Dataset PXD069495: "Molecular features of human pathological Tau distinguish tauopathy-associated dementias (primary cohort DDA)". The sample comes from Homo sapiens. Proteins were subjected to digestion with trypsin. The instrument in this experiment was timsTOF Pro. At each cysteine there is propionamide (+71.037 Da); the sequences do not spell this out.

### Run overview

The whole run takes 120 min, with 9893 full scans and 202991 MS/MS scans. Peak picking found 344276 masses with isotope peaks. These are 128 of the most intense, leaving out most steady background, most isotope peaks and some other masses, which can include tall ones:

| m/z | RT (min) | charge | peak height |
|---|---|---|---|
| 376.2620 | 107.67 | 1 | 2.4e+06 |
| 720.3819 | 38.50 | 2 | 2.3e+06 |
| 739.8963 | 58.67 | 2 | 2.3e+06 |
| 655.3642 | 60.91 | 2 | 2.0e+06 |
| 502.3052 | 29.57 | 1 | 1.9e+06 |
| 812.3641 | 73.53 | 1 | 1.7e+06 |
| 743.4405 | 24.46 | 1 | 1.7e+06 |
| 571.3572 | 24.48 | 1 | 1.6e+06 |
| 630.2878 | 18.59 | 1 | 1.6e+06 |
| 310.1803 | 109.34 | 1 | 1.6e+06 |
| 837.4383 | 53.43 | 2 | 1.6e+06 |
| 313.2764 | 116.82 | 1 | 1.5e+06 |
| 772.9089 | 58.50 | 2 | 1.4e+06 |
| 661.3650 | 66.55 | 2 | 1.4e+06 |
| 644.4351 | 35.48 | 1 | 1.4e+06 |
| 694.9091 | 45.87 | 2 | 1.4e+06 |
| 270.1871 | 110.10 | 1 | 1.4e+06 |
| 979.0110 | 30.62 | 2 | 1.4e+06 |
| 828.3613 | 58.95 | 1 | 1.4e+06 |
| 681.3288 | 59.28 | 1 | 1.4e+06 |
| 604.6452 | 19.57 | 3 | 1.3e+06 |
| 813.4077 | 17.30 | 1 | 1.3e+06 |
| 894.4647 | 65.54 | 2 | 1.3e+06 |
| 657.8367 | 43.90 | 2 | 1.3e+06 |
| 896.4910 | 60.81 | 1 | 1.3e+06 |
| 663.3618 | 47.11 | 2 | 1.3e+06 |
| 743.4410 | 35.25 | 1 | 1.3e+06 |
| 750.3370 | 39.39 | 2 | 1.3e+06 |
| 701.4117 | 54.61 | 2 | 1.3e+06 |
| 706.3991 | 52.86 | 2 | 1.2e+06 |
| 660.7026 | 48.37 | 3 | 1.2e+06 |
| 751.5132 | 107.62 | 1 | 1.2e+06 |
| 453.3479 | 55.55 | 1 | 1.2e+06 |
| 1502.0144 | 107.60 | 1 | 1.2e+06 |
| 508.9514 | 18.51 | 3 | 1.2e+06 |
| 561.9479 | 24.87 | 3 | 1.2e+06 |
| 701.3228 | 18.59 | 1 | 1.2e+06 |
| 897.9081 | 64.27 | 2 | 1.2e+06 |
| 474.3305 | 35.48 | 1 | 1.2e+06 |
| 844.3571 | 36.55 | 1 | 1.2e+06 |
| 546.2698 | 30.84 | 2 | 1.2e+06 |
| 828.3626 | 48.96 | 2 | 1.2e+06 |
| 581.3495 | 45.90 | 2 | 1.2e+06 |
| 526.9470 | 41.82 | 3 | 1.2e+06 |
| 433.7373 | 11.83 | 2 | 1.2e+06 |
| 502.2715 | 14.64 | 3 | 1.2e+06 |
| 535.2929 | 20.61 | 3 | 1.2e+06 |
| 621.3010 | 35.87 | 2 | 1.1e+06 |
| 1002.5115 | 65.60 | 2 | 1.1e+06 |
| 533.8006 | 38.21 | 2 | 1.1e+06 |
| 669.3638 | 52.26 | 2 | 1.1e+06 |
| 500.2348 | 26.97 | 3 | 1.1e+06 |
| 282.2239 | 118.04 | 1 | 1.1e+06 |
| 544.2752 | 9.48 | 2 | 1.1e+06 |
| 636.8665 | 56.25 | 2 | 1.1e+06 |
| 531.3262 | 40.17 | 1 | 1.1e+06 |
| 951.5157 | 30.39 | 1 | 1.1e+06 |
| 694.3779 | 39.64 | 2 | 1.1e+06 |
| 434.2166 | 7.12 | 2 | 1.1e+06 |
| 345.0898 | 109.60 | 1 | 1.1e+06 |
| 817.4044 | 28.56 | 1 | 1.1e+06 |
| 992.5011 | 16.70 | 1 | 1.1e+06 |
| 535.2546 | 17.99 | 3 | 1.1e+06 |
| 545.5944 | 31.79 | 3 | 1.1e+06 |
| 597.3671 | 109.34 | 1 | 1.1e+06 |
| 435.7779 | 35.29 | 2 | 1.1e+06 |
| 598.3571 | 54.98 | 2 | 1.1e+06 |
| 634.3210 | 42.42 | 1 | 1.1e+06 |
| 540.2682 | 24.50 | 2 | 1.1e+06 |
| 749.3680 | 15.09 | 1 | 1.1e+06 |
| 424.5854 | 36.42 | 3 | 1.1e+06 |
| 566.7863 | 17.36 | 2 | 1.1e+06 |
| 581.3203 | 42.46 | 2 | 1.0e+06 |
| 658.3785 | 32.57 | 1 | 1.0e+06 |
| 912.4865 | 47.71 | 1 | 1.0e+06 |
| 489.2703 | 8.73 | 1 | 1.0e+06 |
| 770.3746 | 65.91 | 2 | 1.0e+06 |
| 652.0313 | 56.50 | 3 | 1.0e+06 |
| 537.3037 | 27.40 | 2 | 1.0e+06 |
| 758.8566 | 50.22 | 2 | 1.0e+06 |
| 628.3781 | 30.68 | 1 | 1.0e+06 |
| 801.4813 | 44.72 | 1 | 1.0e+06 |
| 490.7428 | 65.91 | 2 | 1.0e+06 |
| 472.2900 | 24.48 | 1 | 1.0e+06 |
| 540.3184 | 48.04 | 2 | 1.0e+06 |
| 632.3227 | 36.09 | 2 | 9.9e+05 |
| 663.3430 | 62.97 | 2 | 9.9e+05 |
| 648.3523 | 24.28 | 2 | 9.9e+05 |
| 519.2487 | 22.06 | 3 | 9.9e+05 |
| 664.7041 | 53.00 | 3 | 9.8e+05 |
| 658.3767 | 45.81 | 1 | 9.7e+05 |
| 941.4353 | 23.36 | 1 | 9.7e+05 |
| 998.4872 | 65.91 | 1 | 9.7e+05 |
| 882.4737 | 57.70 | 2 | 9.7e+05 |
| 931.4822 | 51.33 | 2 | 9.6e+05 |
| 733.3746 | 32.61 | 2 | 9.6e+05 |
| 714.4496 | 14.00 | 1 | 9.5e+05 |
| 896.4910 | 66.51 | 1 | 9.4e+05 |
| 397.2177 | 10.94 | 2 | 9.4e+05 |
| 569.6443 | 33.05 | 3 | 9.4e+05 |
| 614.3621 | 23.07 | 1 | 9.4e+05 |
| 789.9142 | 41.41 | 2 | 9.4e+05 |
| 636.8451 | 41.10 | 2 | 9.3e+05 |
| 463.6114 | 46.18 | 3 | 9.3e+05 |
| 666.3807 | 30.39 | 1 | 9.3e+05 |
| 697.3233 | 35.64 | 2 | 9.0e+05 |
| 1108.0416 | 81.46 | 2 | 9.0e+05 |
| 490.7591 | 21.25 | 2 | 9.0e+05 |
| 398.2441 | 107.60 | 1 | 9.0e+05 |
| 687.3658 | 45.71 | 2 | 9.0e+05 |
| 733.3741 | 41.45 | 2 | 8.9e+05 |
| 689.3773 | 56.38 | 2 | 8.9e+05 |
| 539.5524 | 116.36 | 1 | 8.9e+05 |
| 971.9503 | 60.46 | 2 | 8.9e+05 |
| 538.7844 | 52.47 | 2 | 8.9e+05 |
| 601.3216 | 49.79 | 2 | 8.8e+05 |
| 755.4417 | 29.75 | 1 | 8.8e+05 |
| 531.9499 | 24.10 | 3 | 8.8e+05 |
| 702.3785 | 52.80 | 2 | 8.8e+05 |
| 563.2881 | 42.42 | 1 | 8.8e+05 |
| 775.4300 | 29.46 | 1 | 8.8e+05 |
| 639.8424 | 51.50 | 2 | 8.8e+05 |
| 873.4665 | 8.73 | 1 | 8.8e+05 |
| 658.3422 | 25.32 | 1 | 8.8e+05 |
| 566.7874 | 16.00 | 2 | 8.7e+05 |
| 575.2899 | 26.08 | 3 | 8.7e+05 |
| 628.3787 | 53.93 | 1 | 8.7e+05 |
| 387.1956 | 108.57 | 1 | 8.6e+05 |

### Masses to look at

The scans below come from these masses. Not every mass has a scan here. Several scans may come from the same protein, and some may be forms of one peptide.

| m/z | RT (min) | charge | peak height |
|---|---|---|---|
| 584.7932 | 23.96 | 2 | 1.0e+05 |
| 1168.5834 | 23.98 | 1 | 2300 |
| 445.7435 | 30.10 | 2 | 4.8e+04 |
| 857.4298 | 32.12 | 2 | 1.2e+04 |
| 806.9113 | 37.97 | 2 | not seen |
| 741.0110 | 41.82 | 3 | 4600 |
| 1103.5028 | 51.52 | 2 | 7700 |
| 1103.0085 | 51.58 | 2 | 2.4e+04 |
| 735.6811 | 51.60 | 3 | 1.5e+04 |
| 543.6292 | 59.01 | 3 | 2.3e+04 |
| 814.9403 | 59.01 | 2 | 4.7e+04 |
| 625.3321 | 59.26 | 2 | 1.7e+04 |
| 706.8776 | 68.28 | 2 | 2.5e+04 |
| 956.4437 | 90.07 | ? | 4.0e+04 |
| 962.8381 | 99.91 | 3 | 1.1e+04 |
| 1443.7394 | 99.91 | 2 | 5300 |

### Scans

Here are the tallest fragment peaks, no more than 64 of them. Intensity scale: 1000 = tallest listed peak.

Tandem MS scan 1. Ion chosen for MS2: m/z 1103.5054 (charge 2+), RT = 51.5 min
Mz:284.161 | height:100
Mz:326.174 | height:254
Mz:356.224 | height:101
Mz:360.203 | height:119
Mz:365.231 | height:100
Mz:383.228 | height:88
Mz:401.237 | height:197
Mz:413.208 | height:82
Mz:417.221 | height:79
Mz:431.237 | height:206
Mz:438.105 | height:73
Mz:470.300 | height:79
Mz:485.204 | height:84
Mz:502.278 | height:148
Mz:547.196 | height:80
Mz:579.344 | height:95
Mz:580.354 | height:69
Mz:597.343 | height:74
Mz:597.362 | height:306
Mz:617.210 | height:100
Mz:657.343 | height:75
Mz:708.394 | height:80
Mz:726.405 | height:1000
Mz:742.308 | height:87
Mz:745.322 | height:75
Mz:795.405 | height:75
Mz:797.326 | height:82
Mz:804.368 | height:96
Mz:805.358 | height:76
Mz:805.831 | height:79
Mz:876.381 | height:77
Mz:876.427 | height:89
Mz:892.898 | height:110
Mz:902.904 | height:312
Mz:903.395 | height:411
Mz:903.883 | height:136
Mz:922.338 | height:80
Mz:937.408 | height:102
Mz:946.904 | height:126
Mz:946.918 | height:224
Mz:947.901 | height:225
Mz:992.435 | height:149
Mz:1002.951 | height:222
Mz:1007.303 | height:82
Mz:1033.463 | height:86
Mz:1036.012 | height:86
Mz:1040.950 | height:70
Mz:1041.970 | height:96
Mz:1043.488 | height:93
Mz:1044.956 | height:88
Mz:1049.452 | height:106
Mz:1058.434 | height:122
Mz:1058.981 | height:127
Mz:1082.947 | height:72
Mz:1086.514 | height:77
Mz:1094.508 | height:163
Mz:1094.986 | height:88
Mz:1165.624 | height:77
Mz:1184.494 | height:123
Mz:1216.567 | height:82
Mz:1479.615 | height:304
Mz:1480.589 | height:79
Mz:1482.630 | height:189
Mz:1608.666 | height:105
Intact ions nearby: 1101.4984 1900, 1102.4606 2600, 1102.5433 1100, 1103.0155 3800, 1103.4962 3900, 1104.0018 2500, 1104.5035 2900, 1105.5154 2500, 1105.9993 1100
Top hit: TVLSPVEPSCEGMQCAAGQR isolated at M+1
Probability correct: 0.90
Runners-up: n/a
Interpreted peaks:
726.405 b7+
902.904 y16++
597.362 b6+
1479.615 y13+
326.174 int PVE
1002.951 y18++
431.237 y4+
401.237 b4+
1094.508 p-NH3++
992.435 y9+
502.278 y5+
360.203 y3+
1608.666 y14+
937.408 y17-H2O++
284.161 int SPV
804.368 y7+
579.344 b6-H2O+
1043.488 y19-H2O++
383.228 b4-H2O+
708.394 b7-H2O+

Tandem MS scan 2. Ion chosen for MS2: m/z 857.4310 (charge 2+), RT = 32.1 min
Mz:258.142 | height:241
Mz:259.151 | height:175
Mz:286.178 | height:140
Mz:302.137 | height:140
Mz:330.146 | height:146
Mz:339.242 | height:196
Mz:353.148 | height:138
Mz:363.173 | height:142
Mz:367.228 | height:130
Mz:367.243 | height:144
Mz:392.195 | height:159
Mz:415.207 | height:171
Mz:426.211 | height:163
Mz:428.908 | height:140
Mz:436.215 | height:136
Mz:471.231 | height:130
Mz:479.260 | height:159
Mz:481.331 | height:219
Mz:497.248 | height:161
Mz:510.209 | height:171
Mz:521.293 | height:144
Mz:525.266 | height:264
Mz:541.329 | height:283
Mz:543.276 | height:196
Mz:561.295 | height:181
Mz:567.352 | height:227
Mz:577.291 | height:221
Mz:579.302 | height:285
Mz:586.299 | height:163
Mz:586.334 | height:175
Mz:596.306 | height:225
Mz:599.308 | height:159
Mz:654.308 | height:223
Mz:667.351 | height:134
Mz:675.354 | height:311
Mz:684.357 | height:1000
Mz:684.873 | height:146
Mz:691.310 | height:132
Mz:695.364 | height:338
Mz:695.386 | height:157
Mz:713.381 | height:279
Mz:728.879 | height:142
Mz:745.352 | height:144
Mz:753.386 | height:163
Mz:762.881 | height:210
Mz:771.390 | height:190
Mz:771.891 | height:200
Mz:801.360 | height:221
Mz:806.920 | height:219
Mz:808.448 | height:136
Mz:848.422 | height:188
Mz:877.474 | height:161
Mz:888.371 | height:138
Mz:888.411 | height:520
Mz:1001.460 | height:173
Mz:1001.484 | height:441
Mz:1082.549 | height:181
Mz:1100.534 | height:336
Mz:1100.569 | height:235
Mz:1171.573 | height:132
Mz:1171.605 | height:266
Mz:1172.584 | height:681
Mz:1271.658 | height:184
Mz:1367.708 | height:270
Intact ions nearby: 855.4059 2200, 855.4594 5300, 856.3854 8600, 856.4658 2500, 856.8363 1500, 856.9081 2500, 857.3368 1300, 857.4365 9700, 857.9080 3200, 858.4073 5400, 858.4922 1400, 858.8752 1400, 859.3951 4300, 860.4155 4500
Top hit: TASSPVAVLSGHSCAQK
Probability correct: 0.99
Runners-up: n/a
Interpreted peaks:
684.357 y13++
888.411 y8+
1001.484 y9+
695.364 b8-H2O+
675.354 y13-H2O++
713.381 b8+
1367.708 y13+
525.266 b6-H2O+
258.142 y2-NH3+
1100.569 y10+
567.352 int PVAVLS
596.306 b7-H2O+
577.291 y11-H2O++
801.360 y7+
806.920 y16++
762.881 y15-NH3++
771.891 y15++ M+1
543.276 b6+
771.390 y15++
848.422 p-H2O++
1082.549 y10-H2O+
586.299 y11++
808.448 b9-H2O+
1171.573 y11+

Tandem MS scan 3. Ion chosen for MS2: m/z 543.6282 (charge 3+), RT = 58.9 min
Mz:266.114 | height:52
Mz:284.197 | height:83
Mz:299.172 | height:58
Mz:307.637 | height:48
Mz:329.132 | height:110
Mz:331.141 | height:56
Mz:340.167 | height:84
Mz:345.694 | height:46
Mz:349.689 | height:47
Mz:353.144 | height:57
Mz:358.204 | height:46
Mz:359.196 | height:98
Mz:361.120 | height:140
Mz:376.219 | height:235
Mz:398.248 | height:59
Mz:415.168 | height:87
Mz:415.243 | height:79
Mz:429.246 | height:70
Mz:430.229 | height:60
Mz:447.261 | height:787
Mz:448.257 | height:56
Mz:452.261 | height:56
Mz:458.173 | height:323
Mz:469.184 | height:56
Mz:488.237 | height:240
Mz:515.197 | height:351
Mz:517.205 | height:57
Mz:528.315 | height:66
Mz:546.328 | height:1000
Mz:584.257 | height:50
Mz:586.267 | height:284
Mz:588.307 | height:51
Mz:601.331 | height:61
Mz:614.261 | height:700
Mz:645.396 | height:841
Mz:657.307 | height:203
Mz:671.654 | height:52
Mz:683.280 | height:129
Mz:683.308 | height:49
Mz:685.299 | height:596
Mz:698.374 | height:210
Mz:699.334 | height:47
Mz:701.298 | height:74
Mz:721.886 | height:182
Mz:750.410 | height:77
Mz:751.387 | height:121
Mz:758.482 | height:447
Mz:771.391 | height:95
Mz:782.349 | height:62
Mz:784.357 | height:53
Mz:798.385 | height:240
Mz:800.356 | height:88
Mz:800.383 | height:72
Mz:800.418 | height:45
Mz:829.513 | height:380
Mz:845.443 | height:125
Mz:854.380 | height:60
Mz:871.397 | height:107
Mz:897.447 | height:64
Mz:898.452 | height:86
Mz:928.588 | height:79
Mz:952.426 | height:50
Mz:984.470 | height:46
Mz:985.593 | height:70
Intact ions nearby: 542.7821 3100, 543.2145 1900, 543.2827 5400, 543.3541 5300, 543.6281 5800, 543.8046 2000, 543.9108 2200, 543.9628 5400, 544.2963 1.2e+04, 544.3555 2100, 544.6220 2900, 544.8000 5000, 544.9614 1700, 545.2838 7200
Top hit: SVPGCEGVALVVAQTK
Probability correct: 0.99
Runners-up: n/a
Interpreted peaks:
546.328 y5+
645.396 y6+
447.261 y4+
614.261 int PGCEGV
758.482 y7+
829.513 y8+
458.173 int PGCE
376.219 y3+
721.886 y14++
361.120 int GCE
683.280 b7-H2O+
871.397 b9+
359.196 y3-NH3+
800.356 b8+
284.197 int VAL
928.588 y9+
701.298 b7+
429.246 y4-H2O+
985.593 y10+
528.315 y5-H2O+
782.349 b8-H2O+
430.229 y4-NH3+
299.172 int VAQ
358.204 y3-H2O+
984.470 b10+

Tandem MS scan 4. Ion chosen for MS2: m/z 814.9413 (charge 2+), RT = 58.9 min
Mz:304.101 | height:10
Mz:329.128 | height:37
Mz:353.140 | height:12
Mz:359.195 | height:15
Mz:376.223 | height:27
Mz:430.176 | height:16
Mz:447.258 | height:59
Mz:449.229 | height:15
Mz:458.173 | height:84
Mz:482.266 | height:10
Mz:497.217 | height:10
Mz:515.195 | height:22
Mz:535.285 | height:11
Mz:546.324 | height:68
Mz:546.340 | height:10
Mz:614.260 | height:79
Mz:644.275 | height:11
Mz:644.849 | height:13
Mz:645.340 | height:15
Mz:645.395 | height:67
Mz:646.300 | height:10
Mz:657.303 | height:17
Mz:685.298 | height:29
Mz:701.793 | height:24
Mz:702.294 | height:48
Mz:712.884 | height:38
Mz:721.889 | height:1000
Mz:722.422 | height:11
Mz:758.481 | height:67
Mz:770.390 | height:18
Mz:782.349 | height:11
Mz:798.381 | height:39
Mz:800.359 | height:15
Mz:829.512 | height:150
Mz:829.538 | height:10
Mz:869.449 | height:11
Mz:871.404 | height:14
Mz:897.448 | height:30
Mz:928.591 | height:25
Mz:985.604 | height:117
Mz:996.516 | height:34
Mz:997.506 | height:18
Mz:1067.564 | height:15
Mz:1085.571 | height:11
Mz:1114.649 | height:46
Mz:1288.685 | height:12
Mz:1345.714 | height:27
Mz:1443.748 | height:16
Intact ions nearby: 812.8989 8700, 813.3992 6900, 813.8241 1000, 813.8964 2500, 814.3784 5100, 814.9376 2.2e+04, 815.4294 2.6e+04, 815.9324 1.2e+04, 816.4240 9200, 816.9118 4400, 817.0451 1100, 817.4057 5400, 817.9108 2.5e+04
The same neutral mass as scan 3, at another charge and at about the same time. Recurring here: that scan's y4+, y5+, y6+, y7+, y8+, y9+, y10+ and y14++.
Top hit: SVPGCEGVALVVAQTK
Probability correct: 0.99
Runners-up: n/a
Interpreted peaks:
721.889 y14++
829.512 y8+
985.604 y10+
458.173 int PGCE
614.260 int PGCEGV
546.324 y5+
758.481 y7+
645.395 y6+
447.258 y4+
1114.649 y11+
712.884 y14-H2O++
329.128 int PGC
1345.714 y13+
376.223 y3+
928.591 y9+
515.195 int PGCEG
359.195 y3-NH3+
800.359 b8+
871.404 b9+
644.849 y12++
1288.685 y12+
644.275 b6+
782.349 b8-H2O+
497.217 b5-H2O+

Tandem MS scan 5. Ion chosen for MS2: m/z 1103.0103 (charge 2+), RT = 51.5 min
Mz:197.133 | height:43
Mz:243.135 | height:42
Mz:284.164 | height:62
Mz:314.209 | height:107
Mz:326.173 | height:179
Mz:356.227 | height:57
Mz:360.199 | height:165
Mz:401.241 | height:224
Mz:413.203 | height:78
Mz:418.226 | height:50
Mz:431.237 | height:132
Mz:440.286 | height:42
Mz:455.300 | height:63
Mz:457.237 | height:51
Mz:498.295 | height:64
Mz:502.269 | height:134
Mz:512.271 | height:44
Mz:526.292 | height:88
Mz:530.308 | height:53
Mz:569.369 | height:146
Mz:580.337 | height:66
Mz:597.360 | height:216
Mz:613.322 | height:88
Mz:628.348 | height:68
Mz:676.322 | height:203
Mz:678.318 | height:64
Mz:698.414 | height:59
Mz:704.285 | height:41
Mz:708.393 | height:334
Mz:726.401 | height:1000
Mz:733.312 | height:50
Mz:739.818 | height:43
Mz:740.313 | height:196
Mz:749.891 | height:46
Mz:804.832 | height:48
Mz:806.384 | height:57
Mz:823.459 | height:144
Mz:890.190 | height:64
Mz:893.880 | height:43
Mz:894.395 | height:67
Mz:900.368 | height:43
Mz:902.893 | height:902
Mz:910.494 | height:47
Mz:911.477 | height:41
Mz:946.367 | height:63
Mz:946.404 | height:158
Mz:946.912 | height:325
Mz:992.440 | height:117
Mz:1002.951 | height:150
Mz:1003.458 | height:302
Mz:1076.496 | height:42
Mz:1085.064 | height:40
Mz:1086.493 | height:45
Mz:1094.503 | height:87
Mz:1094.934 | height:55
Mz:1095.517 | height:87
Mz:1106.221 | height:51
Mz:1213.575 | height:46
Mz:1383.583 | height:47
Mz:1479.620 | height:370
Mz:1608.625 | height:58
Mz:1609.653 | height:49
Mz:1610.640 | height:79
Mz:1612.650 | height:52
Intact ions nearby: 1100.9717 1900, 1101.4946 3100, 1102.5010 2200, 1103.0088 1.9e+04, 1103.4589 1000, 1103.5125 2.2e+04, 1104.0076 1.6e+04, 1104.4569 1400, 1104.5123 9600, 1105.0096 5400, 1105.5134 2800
Top hit: TVLSPVEPSCEGMQCAAGQR
Probability correct: 0.99
Runners-up: n/a
Interpreted peaks:
726.401 b7+
902.893 y16++
1479.620 y13+
708.393 b7-H2O+
946.912 y17++ M+1
1003.458 y18++ M+1
401.241 b4+
597.360 b6+
676.322 y6+
740.313 y13++
326.173 int PVE
360.199 y3+
946.404 y17++
1002.951 y18++
569.369 a6+
823.459 b8+
502.269 y5+
431.237 y4+
992.440 y9+
314.209 b3+
1094.503 p-NH3++
413.203 int SPVE
894.395 y16-NH3++
498.295 b5+
698.414 a7+
804.832 y14++
910.494 b9+
1213.575 b11+
893.880 y16-H2O++

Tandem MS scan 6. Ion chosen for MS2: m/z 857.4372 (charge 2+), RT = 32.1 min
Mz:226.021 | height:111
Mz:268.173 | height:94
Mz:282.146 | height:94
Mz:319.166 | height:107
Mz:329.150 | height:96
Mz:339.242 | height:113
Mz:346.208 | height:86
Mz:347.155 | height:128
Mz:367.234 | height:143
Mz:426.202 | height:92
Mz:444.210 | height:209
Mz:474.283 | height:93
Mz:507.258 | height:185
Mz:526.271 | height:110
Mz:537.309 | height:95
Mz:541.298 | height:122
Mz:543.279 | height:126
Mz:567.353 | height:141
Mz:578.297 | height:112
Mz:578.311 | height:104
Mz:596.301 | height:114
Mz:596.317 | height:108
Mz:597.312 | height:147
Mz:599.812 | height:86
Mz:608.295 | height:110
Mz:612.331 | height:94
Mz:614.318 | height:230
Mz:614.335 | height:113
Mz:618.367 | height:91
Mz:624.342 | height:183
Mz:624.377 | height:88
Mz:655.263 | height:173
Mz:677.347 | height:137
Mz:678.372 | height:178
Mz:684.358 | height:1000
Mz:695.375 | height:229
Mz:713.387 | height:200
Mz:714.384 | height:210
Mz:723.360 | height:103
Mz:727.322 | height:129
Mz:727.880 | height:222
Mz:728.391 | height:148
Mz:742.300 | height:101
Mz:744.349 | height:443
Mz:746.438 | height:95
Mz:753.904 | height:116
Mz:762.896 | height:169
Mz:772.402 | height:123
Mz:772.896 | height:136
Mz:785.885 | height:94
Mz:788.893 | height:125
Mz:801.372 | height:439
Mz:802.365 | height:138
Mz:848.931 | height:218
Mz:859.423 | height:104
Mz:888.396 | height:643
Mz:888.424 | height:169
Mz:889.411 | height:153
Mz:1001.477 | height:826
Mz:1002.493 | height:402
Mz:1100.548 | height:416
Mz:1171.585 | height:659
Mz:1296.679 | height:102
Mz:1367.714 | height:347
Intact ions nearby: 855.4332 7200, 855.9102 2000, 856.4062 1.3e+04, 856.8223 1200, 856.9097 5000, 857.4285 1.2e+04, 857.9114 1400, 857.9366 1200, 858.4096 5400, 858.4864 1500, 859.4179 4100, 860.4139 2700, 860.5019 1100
Same precursor as scan 2 and at about the same time. The peaks in common include scan 2's b8+, y7+, y8+, y9+, y10+, y11+, y13+ and y13++.
Top hit: TASSPVAVLSGHSCAQK
Probability correct: 0.99
Runners-up: n/a
Interpreted peaks:
684.358 y13++
1001.477 y9+
1171.585 y11+
888.396 y8+
744.349 y6+
801.372 y7+
1100.548 y10+
1367.714 y13+
614.318 b7+
695.375 b8-H2O+
727.880 y14++
848.931 p-NH3++
444.210 b5+
713.387 b8+
367.234 int PVAV
567.353 int PVAVLS
727.322 y6-NH3+
347.155 b4+
543.279 b6+
596.301 b7-H2O+
329.150 b4-H2O+
426.202 b5-H2O+
346.208 y3+

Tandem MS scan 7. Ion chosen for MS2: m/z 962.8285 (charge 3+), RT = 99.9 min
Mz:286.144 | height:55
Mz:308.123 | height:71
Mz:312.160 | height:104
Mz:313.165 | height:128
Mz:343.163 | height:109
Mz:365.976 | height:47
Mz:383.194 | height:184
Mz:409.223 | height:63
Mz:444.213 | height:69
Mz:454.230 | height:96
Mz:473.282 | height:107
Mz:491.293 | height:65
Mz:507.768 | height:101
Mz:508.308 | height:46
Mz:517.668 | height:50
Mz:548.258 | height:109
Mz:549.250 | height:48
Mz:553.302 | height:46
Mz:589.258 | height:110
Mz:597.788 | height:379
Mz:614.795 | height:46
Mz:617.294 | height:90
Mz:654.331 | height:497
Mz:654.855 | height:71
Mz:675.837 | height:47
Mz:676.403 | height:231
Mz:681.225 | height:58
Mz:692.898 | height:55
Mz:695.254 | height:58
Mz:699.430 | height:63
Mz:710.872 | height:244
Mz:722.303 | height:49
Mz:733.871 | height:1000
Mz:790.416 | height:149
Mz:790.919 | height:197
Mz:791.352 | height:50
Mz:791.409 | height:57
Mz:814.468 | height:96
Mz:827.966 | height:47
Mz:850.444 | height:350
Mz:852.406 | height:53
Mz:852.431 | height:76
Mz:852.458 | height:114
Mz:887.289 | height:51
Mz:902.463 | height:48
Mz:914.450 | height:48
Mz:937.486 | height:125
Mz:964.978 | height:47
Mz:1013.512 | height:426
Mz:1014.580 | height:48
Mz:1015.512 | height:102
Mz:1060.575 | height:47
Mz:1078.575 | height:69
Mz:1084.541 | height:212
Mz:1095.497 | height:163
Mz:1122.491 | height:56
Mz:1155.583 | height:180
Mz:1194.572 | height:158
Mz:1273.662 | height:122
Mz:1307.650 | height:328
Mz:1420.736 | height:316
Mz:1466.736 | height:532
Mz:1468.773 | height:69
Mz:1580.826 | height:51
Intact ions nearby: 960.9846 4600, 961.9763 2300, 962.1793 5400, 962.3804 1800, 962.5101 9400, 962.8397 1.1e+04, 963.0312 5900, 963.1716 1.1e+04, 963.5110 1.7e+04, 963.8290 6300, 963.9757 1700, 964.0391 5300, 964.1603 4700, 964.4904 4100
Top hit: NEVTYDPYLVLIPDVAAYCPAYVVK
Probability correct: 0.99
Runners-up: n/a
Interpreted peaks:
733.871 y13++
1466.736 y13+
1013.512 y8+
850.444 y7+
1307.650 b11+
1420.736 b12+
676.403 y6+
1084.541 y9+
790.919 y14++ M+1
383.194 int PDVA
1155.583 y10+
1095.497 b9+
1194.572 b10+
790.416 y14++
589.258 b5-H2O+
343.163 b3+
454.230 int PDVAA
617.294 int PDVAAY
444.213 b4+
491.293 y4-NH3+
722.303 b6+
508.308 y4+

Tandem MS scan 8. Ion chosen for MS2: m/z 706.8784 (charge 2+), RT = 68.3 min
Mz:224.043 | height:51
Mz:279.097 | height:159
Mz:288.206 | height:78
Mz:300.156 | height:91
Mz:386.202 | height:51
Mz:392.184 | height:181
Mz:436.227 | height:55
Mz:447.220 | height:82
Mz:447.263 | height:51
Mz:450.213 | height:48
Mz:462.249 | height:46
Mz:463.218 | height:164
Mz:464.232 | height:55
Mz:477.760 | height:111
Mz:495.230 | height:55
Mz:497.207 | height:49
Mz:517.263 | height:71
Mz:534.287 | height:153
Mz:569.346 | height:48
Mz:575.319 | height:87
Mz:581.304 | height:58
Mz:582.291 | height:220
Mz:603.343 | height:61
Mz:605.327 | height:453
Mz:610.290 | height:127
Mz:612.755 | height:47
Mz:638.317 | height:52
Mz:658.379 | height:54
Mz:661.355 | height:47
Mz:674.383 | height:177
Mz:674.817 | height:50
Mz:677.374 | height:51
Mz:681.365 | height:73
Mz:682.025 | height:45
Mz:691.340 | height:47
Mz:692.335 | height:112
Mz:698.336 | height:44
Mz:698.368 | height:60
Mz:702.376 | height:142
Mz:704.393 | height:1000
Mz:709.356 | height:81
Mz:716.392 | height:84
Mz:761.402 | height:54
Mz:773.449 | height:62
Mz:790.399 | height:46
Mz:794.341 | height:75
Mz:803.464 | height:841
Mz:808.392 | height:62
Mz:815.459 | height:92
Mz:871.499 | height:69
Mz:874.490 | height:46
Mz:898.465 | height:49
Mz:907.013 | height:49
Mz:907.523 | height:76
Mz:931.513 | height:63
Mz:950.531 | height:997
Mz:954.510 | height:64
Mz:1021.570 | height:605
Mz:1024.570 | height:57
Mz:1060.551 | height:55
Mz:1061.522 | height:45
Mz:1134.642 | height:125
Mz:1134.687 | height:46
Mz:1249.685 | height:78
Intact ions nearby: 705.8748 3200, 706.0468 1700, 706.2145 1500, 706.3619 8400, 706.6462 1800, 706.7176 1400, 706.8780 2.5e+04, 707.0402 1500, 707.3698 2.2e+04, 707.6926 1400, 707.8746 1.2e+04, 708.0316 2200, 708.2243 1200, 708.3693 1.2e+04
Top hit: YDLAFVVASQATK
Probability correct: 0.99
Runners-up: n/a
Interpreted peaks:
704.393 y7+
950.531 y9+
803.464 y8+
1021.570 y10+
605.327 y6+
582.291 a5+
392.184 b3+
463.218 b4+
279.097 b2+
534.287 y5+
610.290 b5+
1134.642 y11+
300.156 int DLA
709.356 b6+
1249.685 y12+
681.365 a6+
517.263 y5-NH3+
698.368 p-NH3++
386.202 int VASQ
447.263 y4+
691.340 b6-H2O+

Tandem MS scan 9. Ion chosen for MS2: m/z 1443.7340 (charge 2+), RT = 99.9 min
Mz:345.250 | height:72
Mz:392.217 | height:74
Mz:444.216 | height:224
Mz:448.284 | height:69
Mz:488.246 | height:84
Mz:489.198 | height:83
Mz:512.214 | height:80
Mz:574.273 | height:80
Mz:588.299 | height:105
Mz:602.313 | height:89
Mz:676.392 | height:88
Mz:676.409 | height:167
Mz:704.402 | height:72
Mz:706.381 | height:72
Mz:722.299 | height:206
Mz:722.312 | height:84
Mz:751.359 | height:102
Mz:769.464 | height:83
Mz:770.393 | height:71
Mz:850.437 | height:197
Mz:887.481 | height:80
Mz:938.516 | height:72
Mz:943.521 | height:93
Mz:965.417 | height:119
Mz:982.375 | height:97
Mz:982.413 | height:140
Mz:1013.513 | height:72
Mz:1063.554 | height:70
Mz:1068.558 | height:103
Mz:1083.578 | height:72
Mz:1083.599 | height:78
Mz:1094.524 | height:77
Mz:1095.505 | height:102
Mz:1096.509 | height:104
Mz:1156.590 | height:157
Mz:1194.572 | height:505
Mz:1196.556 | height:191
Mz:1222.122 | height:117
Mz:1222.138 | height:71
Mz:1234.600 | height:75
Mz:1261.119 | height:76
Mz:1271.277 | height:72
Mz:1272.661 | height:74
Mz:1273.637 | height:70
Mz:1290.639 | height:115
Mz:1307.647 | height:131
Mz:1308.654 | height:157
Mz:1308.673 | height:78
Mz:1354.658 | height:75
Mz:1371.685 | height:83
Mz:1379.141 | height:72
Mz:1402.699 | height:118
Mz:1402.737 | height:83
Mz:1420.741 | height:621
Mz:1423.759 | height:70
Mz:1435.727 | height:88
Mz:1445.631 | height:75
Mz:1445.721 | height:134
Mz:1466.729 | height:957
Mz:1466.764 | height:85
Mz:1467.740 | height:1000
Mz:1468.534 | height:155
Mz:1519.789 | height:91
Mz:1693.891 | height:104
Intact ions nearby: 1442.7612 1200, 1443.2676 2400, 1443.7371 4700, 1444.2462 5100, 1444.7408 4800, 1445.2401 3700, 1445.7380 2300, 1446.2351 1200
Same neutral mass as scan 7, at another charge and at about the same time. The peaks in common include that scan's b9+, b10+, b11+, b12+, y6+, y7+, y8+ and y13+.
Top hit: NEVTYDPYLVLIPDVAAYCPAYVVK
Probability correct: 0.99
Runners-up: n/a
Interpreted peaks:
1467.740 y13+ M+1
1466.729 y13+
1420.741 b12+
1194.572 b10+
444.216 b4+
722.299 b6+
850.437 y7+
676.409 y6+
1308.654 b11+ M+1
982.413 b8+
1307.647 b11+
1290.639 b11-NH3+
1096.509 b9+ M+1
1095.505 b9+
1402.737 b12-H2O+
887.481 y16-H2O++
1272.661 y22++
345.250 y3+
1013.513 y8+
1222.138 y21++

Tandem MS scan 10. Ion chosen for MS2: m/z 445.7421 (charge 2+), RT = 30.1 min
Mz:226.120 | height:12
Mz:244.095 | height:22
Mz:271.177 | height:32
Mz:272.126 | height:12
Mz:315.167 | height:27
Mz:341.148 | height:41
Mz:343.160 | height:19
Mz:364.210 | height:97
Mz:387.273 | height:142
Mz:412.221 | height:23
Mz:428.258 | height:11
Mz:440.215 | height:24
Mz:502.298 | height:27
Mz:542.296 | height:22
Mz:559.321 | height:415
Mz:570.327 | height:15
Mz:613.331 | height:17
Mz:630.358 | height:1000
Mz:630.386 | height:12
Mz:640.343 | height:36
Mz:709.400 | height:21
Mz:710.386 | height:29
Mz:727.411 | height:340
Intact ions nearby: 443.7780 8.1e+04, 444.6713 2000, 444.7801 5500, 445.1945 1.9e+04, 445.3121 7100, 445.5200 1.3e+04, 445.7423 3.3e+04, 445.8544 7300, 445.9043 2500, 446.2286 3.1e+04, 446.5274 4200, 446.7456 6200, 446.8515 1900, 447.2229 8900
Top hit: YPAGDVLR
Probability correct: 0.99
Runners-up: n/a
Interpreted peaks:
630.358 y6+
559.321 y5+
727.411 y7+
387.273 y3+
364.210 y7++
341.148 int PAGD
271.177 y2-NH3+
710.386 y7-NH3+
502.298 y4+
440.215 int PAGDV
542.296 y5-NH3+
244.095 int AGD
709.400 y7-H2O+
343.160 int AGDV
613.331 y6-NH3+
272.126 int GDV
226.120 int PAG

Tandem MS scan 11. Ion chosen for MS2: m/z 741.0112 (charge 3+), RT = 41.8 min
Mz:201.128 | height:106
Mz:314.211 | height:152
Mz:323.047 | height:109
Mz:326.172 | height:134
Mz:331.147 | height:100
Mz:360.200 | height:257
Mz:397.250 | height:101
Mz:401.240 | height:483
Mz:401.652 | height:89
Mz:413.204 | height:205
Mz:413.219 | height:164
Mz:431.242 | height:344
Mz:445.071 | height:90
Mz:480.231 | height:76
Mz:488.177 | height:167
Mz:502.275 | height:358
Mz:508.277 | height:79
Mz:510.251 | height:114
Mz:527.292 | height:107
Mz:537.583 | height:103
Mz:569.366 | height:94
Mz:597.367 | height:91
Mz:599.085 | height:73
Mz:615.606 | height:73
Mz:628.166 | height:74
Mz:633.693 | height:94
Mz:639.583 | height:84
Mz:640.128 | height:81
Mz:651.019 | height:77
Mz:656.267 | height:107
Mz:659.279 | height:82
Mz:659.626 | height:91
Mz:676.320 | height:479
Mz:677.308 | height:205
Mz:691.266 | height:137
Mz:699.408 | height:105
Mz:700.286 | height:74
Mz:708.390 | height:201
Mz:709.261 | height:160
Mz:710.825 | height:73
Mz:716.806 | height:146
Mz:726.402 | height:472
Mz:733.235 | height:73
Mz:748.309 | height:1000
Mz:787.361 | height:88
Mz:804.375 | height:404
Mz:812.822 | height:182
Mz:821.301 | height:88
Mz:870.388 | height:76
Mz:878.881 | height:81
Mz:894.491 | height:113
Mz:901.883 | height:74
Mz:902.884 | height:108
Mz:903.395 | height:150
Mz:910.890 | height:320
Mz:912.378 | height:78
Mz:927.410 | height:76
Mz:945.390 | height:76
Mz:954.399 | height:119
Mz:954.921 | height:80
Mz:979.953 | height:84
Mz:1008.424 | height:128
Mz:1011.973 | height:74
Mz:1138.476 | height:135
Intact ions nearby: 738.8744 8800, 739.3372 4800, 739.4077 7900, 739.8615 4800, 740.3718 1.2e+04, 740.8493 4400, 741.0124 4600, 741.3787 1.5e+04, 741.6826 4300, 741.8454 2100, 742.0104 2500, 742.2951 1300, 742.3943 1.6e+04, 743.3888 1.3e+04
Compared with scan 5, this peptide measures about 16.01 Da heavier. Recurring here: scan 5's b3+, b4+, b6+, b7+, y3+, y4+, y5+ and y6+. Moved by the same mass, divided by the ion's charge: scan 5's y9+ to 1008.424, y13++ to 748.309, y14++ to 812.822, y16++ to 910.890, y17++ to 954.399.
Top hit: TVLSPVEPSCEGM[Oxidation]QCAAGQR
Probability correct: 0.99
Runners-up: n/a
Interpreted peaks:
748.309 y13++
401.240 b4+
676.320 y6+
726.402 b7+
804.375 y7+
502.275 y5+
431.242 y4+
910.890 y16++
360.200 y3+
413.204 int SPVE
708.390 b7-H2O+
812.822 y14++
314.211 b3+
691.266 y12-NH3++
326.172 int PVE
1008.424 y9+
954.399 y17++
656.267 y11++
569.366 a6+
597.367 b6+
787.361 y7-NH3+
945.390 y17-H2O++
901.883 y16-H2O++

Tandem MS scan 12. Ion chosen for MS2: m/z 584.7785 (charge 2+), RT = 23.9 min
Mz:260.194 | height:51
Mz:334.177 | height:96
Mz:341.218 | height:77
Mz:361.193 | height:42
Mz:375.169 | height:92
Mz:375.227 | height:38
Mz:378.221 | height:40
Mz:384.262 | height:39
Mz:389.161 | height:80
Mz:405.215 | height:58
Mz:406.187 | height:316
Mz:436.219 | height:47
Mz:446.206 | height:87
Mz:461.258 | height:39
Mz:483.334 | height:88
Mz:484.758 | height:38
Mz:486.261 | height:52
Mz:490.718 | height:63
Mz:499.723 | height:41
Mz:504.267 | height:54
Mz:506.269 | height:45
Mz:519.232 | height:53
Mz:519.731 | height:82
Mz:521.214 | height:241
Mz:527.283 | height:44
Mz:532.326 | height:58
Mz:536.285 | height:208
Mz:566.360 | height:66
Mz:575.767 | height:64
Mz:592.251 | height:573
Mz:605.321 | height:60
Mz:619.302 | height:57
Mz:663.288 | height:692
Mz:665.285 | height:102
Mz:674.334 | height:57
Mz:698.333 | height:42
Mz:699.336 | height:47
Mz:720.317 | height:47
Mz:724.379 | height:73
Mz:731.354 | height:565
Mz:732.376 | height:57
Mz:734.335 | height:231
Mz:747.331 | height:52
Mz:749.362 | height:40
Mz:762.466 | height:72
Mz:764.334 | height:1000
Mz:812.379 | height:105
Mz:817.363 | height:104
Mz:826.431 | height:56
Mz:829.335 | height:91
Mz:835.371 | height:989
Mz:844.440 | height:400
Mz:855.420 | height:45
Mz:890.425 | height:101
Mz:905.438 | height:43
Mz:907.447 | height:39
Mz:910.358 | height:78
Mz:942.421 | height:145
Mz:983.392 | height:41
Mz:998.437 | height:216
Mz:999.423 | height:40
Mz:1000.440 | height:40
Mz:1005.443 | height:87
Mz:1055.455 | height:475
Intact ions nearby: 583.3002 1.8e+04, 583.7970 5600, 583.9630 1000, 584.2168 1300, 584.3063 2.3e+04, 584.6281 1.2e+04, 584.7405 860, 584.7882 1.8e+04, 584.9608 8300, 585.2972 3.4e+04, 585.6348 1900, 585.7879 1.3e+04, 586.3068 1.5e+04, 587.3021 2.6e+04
Top hit: IGYATAADCGR
Probability correct: 0.99
Runners-up: n/a
Interpreted peaks:
764.334 y7+
835.371 y8+
663.288 y6+
592.251 y5+
1055.455 y10+
406.187 y3+
521.214 y4+
998.437 y9+
817.363 y8-H2O+
334.177 b3+
389.161 y3-NH3+
575.767 p-H2O++
490.718 y9-H2O++
405.215 b4+
519.232 y10-H2O++
506.269 b5+
499.723 y9++

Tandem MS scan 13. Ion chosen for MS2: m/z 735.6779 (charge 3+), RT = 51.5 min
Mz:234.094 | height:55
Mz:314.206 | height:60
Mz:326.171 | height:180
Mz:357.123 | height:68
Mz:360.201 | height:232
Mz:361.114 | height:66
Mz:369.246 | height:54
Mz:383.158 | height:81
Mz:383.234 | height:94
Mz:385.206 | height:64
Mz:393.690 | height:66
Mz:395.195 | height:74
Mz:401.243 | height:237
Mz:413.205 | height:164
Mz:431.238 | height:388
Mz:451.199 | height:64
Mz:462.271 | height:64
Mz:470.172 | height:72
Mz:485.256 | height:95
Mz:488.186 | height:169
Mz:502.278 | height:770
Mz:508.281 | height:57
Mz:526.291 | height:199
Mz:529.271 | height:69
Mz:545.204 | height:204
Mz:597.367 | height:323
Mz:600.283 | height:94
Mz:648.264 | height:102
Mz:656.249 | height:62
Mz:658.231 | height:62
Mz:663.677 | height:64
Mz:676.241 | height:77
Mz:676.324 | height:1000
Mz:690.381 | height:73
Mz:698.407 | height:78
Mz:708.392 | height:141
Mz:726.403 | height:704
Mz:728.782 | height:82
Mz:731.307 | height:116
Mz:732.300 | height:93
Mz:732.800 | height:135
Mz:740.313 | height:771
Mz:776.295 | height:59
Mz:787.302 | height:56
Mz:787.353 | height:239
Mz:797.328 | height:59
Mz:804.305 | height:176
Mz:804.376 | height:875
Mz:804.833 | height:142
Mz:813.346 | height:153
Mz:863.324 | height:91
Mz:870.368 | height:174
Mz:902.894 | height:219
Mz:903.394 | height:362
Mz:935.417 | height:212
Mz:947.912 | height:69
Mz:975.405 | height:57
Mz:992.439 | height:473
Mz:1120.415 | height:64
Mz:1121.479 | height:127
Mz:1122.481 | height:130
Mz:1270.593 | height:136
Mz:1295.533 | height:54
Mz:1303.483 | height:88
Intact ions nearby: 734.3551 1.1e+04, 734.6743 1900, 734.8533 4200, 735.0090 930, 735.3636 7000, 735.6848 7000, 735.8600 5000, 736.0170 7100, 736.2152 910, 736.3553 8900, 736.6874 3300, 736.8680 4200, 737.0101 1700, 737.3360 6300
The same neutral mass as scan 5, in a different charge state and at about the same time. Recurring here: scan 5's y3+, y4+, y5+, y6+, y9+, y13++, y14++ and y16++.
Top hit: TVLSPVEPSCEGMQCAAGQR
Probability correct: 0.99
Runners-up: n/a
Interpreted peaks:
676.324 y6+
804.376 y7+
740.313 y13++
502.278 y5+
726.403 b7+
992.439 y9+
431.238 y4+
903.394 y16++ M+1
597.367 b6+
787.353 y7-NH3+
401.243 b4+
360.201 y3+
902.894 y16++
935.417 y8+
545.204 int PSCEG
326.171 int PVE
413.205 int SPVE
804.833 y14++
708.392 b7-H2O+
1270.593 b12+
1122.481 y10+ M+1
1121.479 y10+
731.307 y13-H2O++
648.264 y11++
485.256 y5-NH3+
383.234 b4-H2O+
698.407 a7+
676.241 int PSCEGM
314.206 b3+
975.405 y9-NH3+
1295.533 y11+

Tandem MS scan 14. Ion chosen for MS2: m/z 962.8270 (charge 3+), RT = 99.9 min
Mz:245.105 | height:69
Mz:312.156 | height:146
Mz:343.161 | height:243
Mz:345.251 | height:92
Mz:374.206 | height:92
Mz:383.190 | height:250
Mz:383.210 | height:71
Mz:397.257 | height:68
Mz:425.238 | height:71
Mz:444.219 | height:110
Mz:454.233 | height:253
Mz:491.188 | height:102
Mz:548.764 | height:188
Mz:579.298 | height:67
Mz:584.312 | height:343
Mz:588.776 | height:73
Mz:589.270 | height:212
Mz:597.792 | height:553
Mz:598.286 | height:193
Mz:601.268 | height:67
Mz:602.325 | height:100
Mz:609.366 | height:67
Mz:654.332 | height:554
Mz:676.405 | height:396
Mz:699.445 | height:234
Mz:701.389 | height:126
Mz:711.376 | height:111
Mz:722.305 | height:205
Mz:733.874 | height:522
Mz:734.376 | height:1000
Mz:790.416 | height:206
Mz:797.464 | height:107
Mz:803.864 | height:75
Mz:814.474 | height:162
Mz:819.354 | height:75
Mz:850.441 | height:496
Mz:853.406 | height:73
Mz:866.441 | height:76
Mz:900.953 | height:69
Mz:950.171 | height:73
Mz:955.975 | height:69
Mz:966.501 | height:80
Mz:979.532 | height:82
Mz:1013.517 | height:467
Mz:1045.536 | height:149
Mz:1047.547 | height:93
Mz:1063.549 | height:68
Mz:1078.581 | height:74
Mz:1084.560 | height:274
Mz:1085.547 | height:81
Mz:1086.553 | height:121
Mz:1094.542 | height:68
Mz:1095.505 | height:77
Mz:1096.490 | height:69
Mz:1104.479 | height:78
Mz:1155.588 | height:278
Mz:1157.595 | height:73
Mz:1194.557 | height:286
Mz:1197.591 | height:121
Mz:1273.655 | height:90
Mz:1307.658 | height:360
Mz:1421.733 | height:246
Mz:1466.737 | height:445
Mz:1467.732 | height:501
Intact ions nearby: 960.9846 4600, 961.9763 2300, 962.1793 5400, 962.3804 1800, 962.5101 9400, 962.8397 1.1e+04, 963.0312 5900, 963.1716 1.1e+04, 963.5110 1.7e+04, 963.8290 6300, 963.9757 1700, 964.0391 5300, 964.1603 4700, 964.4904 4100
Same precursor as scan 7 and at about the same time. Recurring here: scan 7's b11+, y6+, y8+, y9+, y10+, y13+, y13++ and y14++.
Top hit: NEVTYDPYLVLIPDVAAYCPAYVVK
Probability correct: 0.99
Runners-up: n/a
Interpreted peaks:
733.874 y13++
1467.732 y13+ M+1
1013.517 y8+
1466.737 y13+
676.405 y6+
1307.658 b11+
1155.588 y10+
1084.560 y9+
454.233 int PDVAA
343.161 b3+
699.445 int PYLVLI
589.270 b5-H2O+
790.416 y14++
722.305 b6+
312.156 int PDV
345.251 y3+
374.206 int PYL
1095.505 b9+
819.354 b7+
425.238 int IPDV

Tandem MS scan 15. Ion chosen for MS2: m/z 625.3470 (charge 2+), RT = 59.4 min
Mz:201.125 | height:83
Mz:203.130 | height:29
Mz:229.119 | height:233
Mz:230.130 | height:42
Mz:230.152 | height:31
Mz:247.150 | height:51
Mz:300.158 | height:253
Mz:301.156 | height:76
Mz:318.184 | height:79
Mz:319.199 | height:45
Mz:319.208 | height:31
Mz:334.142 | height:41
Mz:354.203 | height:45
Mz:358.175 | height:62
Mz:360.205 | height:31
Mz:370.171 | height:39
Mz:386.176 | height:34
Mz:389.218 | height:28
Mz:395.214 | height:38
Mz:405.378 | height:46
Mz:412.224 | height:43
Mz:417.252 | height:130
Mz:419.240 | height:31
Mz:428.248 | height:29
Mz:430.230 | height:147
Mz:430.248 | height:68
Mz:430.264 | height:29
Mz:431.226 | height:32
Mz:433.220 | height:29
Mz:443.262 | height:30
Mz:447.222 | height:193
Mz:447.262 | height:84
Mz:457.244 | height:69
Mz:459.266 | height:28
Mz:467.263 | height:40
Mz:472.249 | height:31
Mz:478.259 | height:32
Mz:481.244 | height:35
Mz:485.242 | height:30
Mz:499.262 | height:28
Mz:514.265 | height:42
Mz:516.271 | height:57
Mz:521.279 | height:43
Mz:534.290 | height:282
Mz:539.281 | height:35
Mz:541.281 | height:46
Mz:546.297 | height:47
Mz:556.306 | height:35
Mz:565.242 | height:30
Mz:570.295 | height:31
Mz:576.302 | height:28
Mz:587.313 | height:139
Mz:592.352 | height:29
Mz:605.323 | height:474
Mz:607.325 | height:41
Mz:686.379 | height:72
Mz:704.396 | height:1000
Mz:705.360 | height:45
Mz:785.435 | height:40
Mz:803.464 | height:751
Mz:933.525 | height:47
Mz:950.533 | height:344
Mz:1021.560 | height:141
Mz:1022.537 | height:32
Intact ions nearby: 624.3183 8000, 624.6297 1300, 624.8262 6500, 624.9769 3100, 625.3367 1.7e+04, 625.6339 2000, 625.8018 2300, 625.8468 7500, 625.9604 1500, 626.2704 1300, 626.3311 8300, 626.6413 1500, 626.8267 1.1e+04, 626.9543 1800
Relative to scan 8, this peptide measures about 163.06 Da lighter. Shared peaks include scan 8's y4+, y5+, y6+, y7+, y8+, y9+ and y10+. Moved by the same mass: scan 8's b3+ to 229.119 (b2+ here), b4+ to 300.158 (b3+ here), b5+ to 447.222 (b4+ here), b6+ to 546.297 (b5+ here).
Top hit: DLAFVVASQATK
Probability correct: 0.99
Runners-up: n/a
Interpreted peaks:
704.396 y7+
803.464 y8+
605.323 y6+
950.533 y9+
534.290 y5+
300.158 b3+
229.119 b2+
447.222 b4+
430.230 y4-NH3+
1021.560 y10+
587.313 y6-H2O+
417.252 int AFVV
447.262 y4+
201.125 a2+
318.184 int AFV
686.379 y7-H2O+
358.175 int ASQA
516.271 y5-H2O+
546.297 b5+
319.199 y3+
467.263 y9-NH3++
230.152 y2-H2O+

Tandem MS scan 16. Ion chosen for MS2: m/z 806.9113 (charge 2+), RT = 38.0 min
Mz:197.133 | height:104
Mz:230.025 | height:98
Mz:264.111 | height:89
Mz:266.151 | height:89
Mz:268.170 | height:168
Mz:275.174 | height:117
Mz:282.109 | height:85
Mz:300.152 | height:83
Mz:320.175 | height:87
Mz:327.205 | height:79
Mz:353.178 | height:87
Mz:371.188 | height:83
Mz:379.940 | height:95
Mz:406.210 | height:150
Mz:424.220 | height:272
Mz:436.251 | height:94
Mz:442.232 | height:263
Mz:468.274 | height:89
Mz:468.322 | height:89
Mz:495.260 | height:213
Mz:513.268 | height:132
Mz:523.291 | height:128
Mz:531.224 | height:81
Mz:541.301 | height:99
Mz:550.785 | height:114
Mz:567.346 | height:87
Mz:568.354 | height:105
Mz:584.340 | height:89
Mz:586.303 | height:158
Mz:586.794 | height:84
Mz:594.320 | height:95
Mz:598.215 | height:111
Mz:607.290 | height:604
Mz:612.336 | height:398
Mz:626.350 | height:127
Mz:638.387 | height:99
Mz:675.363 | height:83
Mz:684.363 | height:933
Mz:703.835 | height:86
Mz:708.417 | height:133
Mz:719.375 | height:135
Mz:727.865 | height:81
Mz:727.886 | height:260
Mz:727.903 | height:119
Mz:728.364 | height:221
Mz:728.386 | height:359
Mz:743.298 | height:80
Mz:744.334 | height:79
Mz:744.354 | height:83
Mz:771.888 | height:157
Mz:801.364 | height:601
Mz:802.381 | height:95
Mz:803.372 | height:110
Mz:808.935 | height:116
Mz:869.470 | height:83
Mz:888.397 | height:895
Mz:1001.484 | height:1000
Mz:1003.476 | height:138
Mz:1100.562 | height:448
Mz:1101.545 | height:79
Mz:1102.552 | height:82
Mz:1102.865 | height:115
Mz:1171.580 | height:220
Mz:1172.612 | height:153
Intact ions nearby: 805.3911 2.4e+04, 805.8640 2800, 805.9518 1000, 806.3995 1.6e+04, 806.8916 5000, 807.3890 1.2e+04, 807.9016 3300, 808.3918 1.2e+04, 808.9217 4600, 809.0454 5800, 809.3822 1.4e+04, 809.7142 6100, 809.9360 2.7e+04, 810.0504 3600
Compared with scan 2, this peptide measures about 101.04 Da lighter. The peaks in common include scan 2's y7+, y8+, y9+, y10+, y11+, y11++ and y13++. Moved by the same mass: that scan's b6+ to 442.232 (b5+ here), b8+ to 612.336 (b7+ here).
Top hit: ASSPVAVLSGHSCAQK
Probability correct: 0.99
Runners-up: n/a
Interpreted peaks:
1001.484 y9+
684.363 y13++
888.397 y8+
607.290 y5+
801.364 y7+
1100.562 y10+
612.336 b7+
424.220 b5-H2O+
442.232 b5+
1171.580 y11+
495.260 b6-H2O+
586.303 y11++
719.375 y14-NH3++
513.268 b6+
275.174 y2+
550.785 y10++
594.320 b7-H2O+
584.340 a7+
675.363 y13-H2O++
744.354 y6+
869.470 b10+
727.865 y14++

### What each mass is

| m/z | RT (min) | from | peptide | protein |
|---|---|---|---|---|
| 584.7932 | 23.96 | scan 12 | IGYATAADCGR | FCGBP |
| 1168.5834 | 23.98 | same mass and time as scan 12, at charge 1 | IGYATAADCGR | FCGBP |
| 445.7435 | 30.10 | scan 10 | YPAGDVLR | FCGBP |
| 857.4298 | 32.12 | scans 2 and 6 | TASSPVAVLSGHSCAQK | FCGBP |
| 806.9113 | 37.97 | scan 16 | ASSPVAVLSGHSCAQK | FCGBP |
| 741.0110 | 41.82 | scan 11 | TVLSPVEPSCEGM[Oxidation]QCAAGQR | FCGBP |
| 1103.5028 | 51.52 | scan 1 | TVLSPVEPSCEGMQCAAGQR isolated at M+1 | FCGBP |
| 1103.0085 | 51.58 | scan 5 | TVLSPVEPSCEGMQCAAGQR | FCGBP |
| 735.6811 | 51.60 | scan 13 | TVLSPVEPSCEGMQCAAGQR | FCGBP |
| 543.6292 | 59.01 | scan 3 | SVPGCEGVALVVAQTK | FCGBP |
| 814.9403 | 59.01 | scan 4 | SVPGCEGVALVVAQTK | FCGBP |
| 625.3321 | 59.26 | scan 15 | DLAFVVASQATK | FCGBP |
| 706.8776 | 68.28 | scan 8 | YDLAFVVASQATK | FCGBP |
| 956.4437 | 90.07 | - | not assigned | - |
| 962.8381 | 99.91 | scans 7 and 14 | NEVTYDPYLVLIPDVAAYCPAYVVK | FCGBP |
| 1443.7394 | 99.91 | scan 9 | NEVTYDPYLVLIPDVAAYCPAYVVK | FCGBP |

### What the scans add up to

- Scans 1, 2, 3, 4, 5, 6, 7, 8, 9, 10, 11, 12, 13, 14, 15 and 16: 9 peptides of IgGFc-binding protein (FCGBP, Q9Y6R7). These scans cover residues 185-192, 215-231, 263-275, 325-365 and 424-454 of its 5405 residues.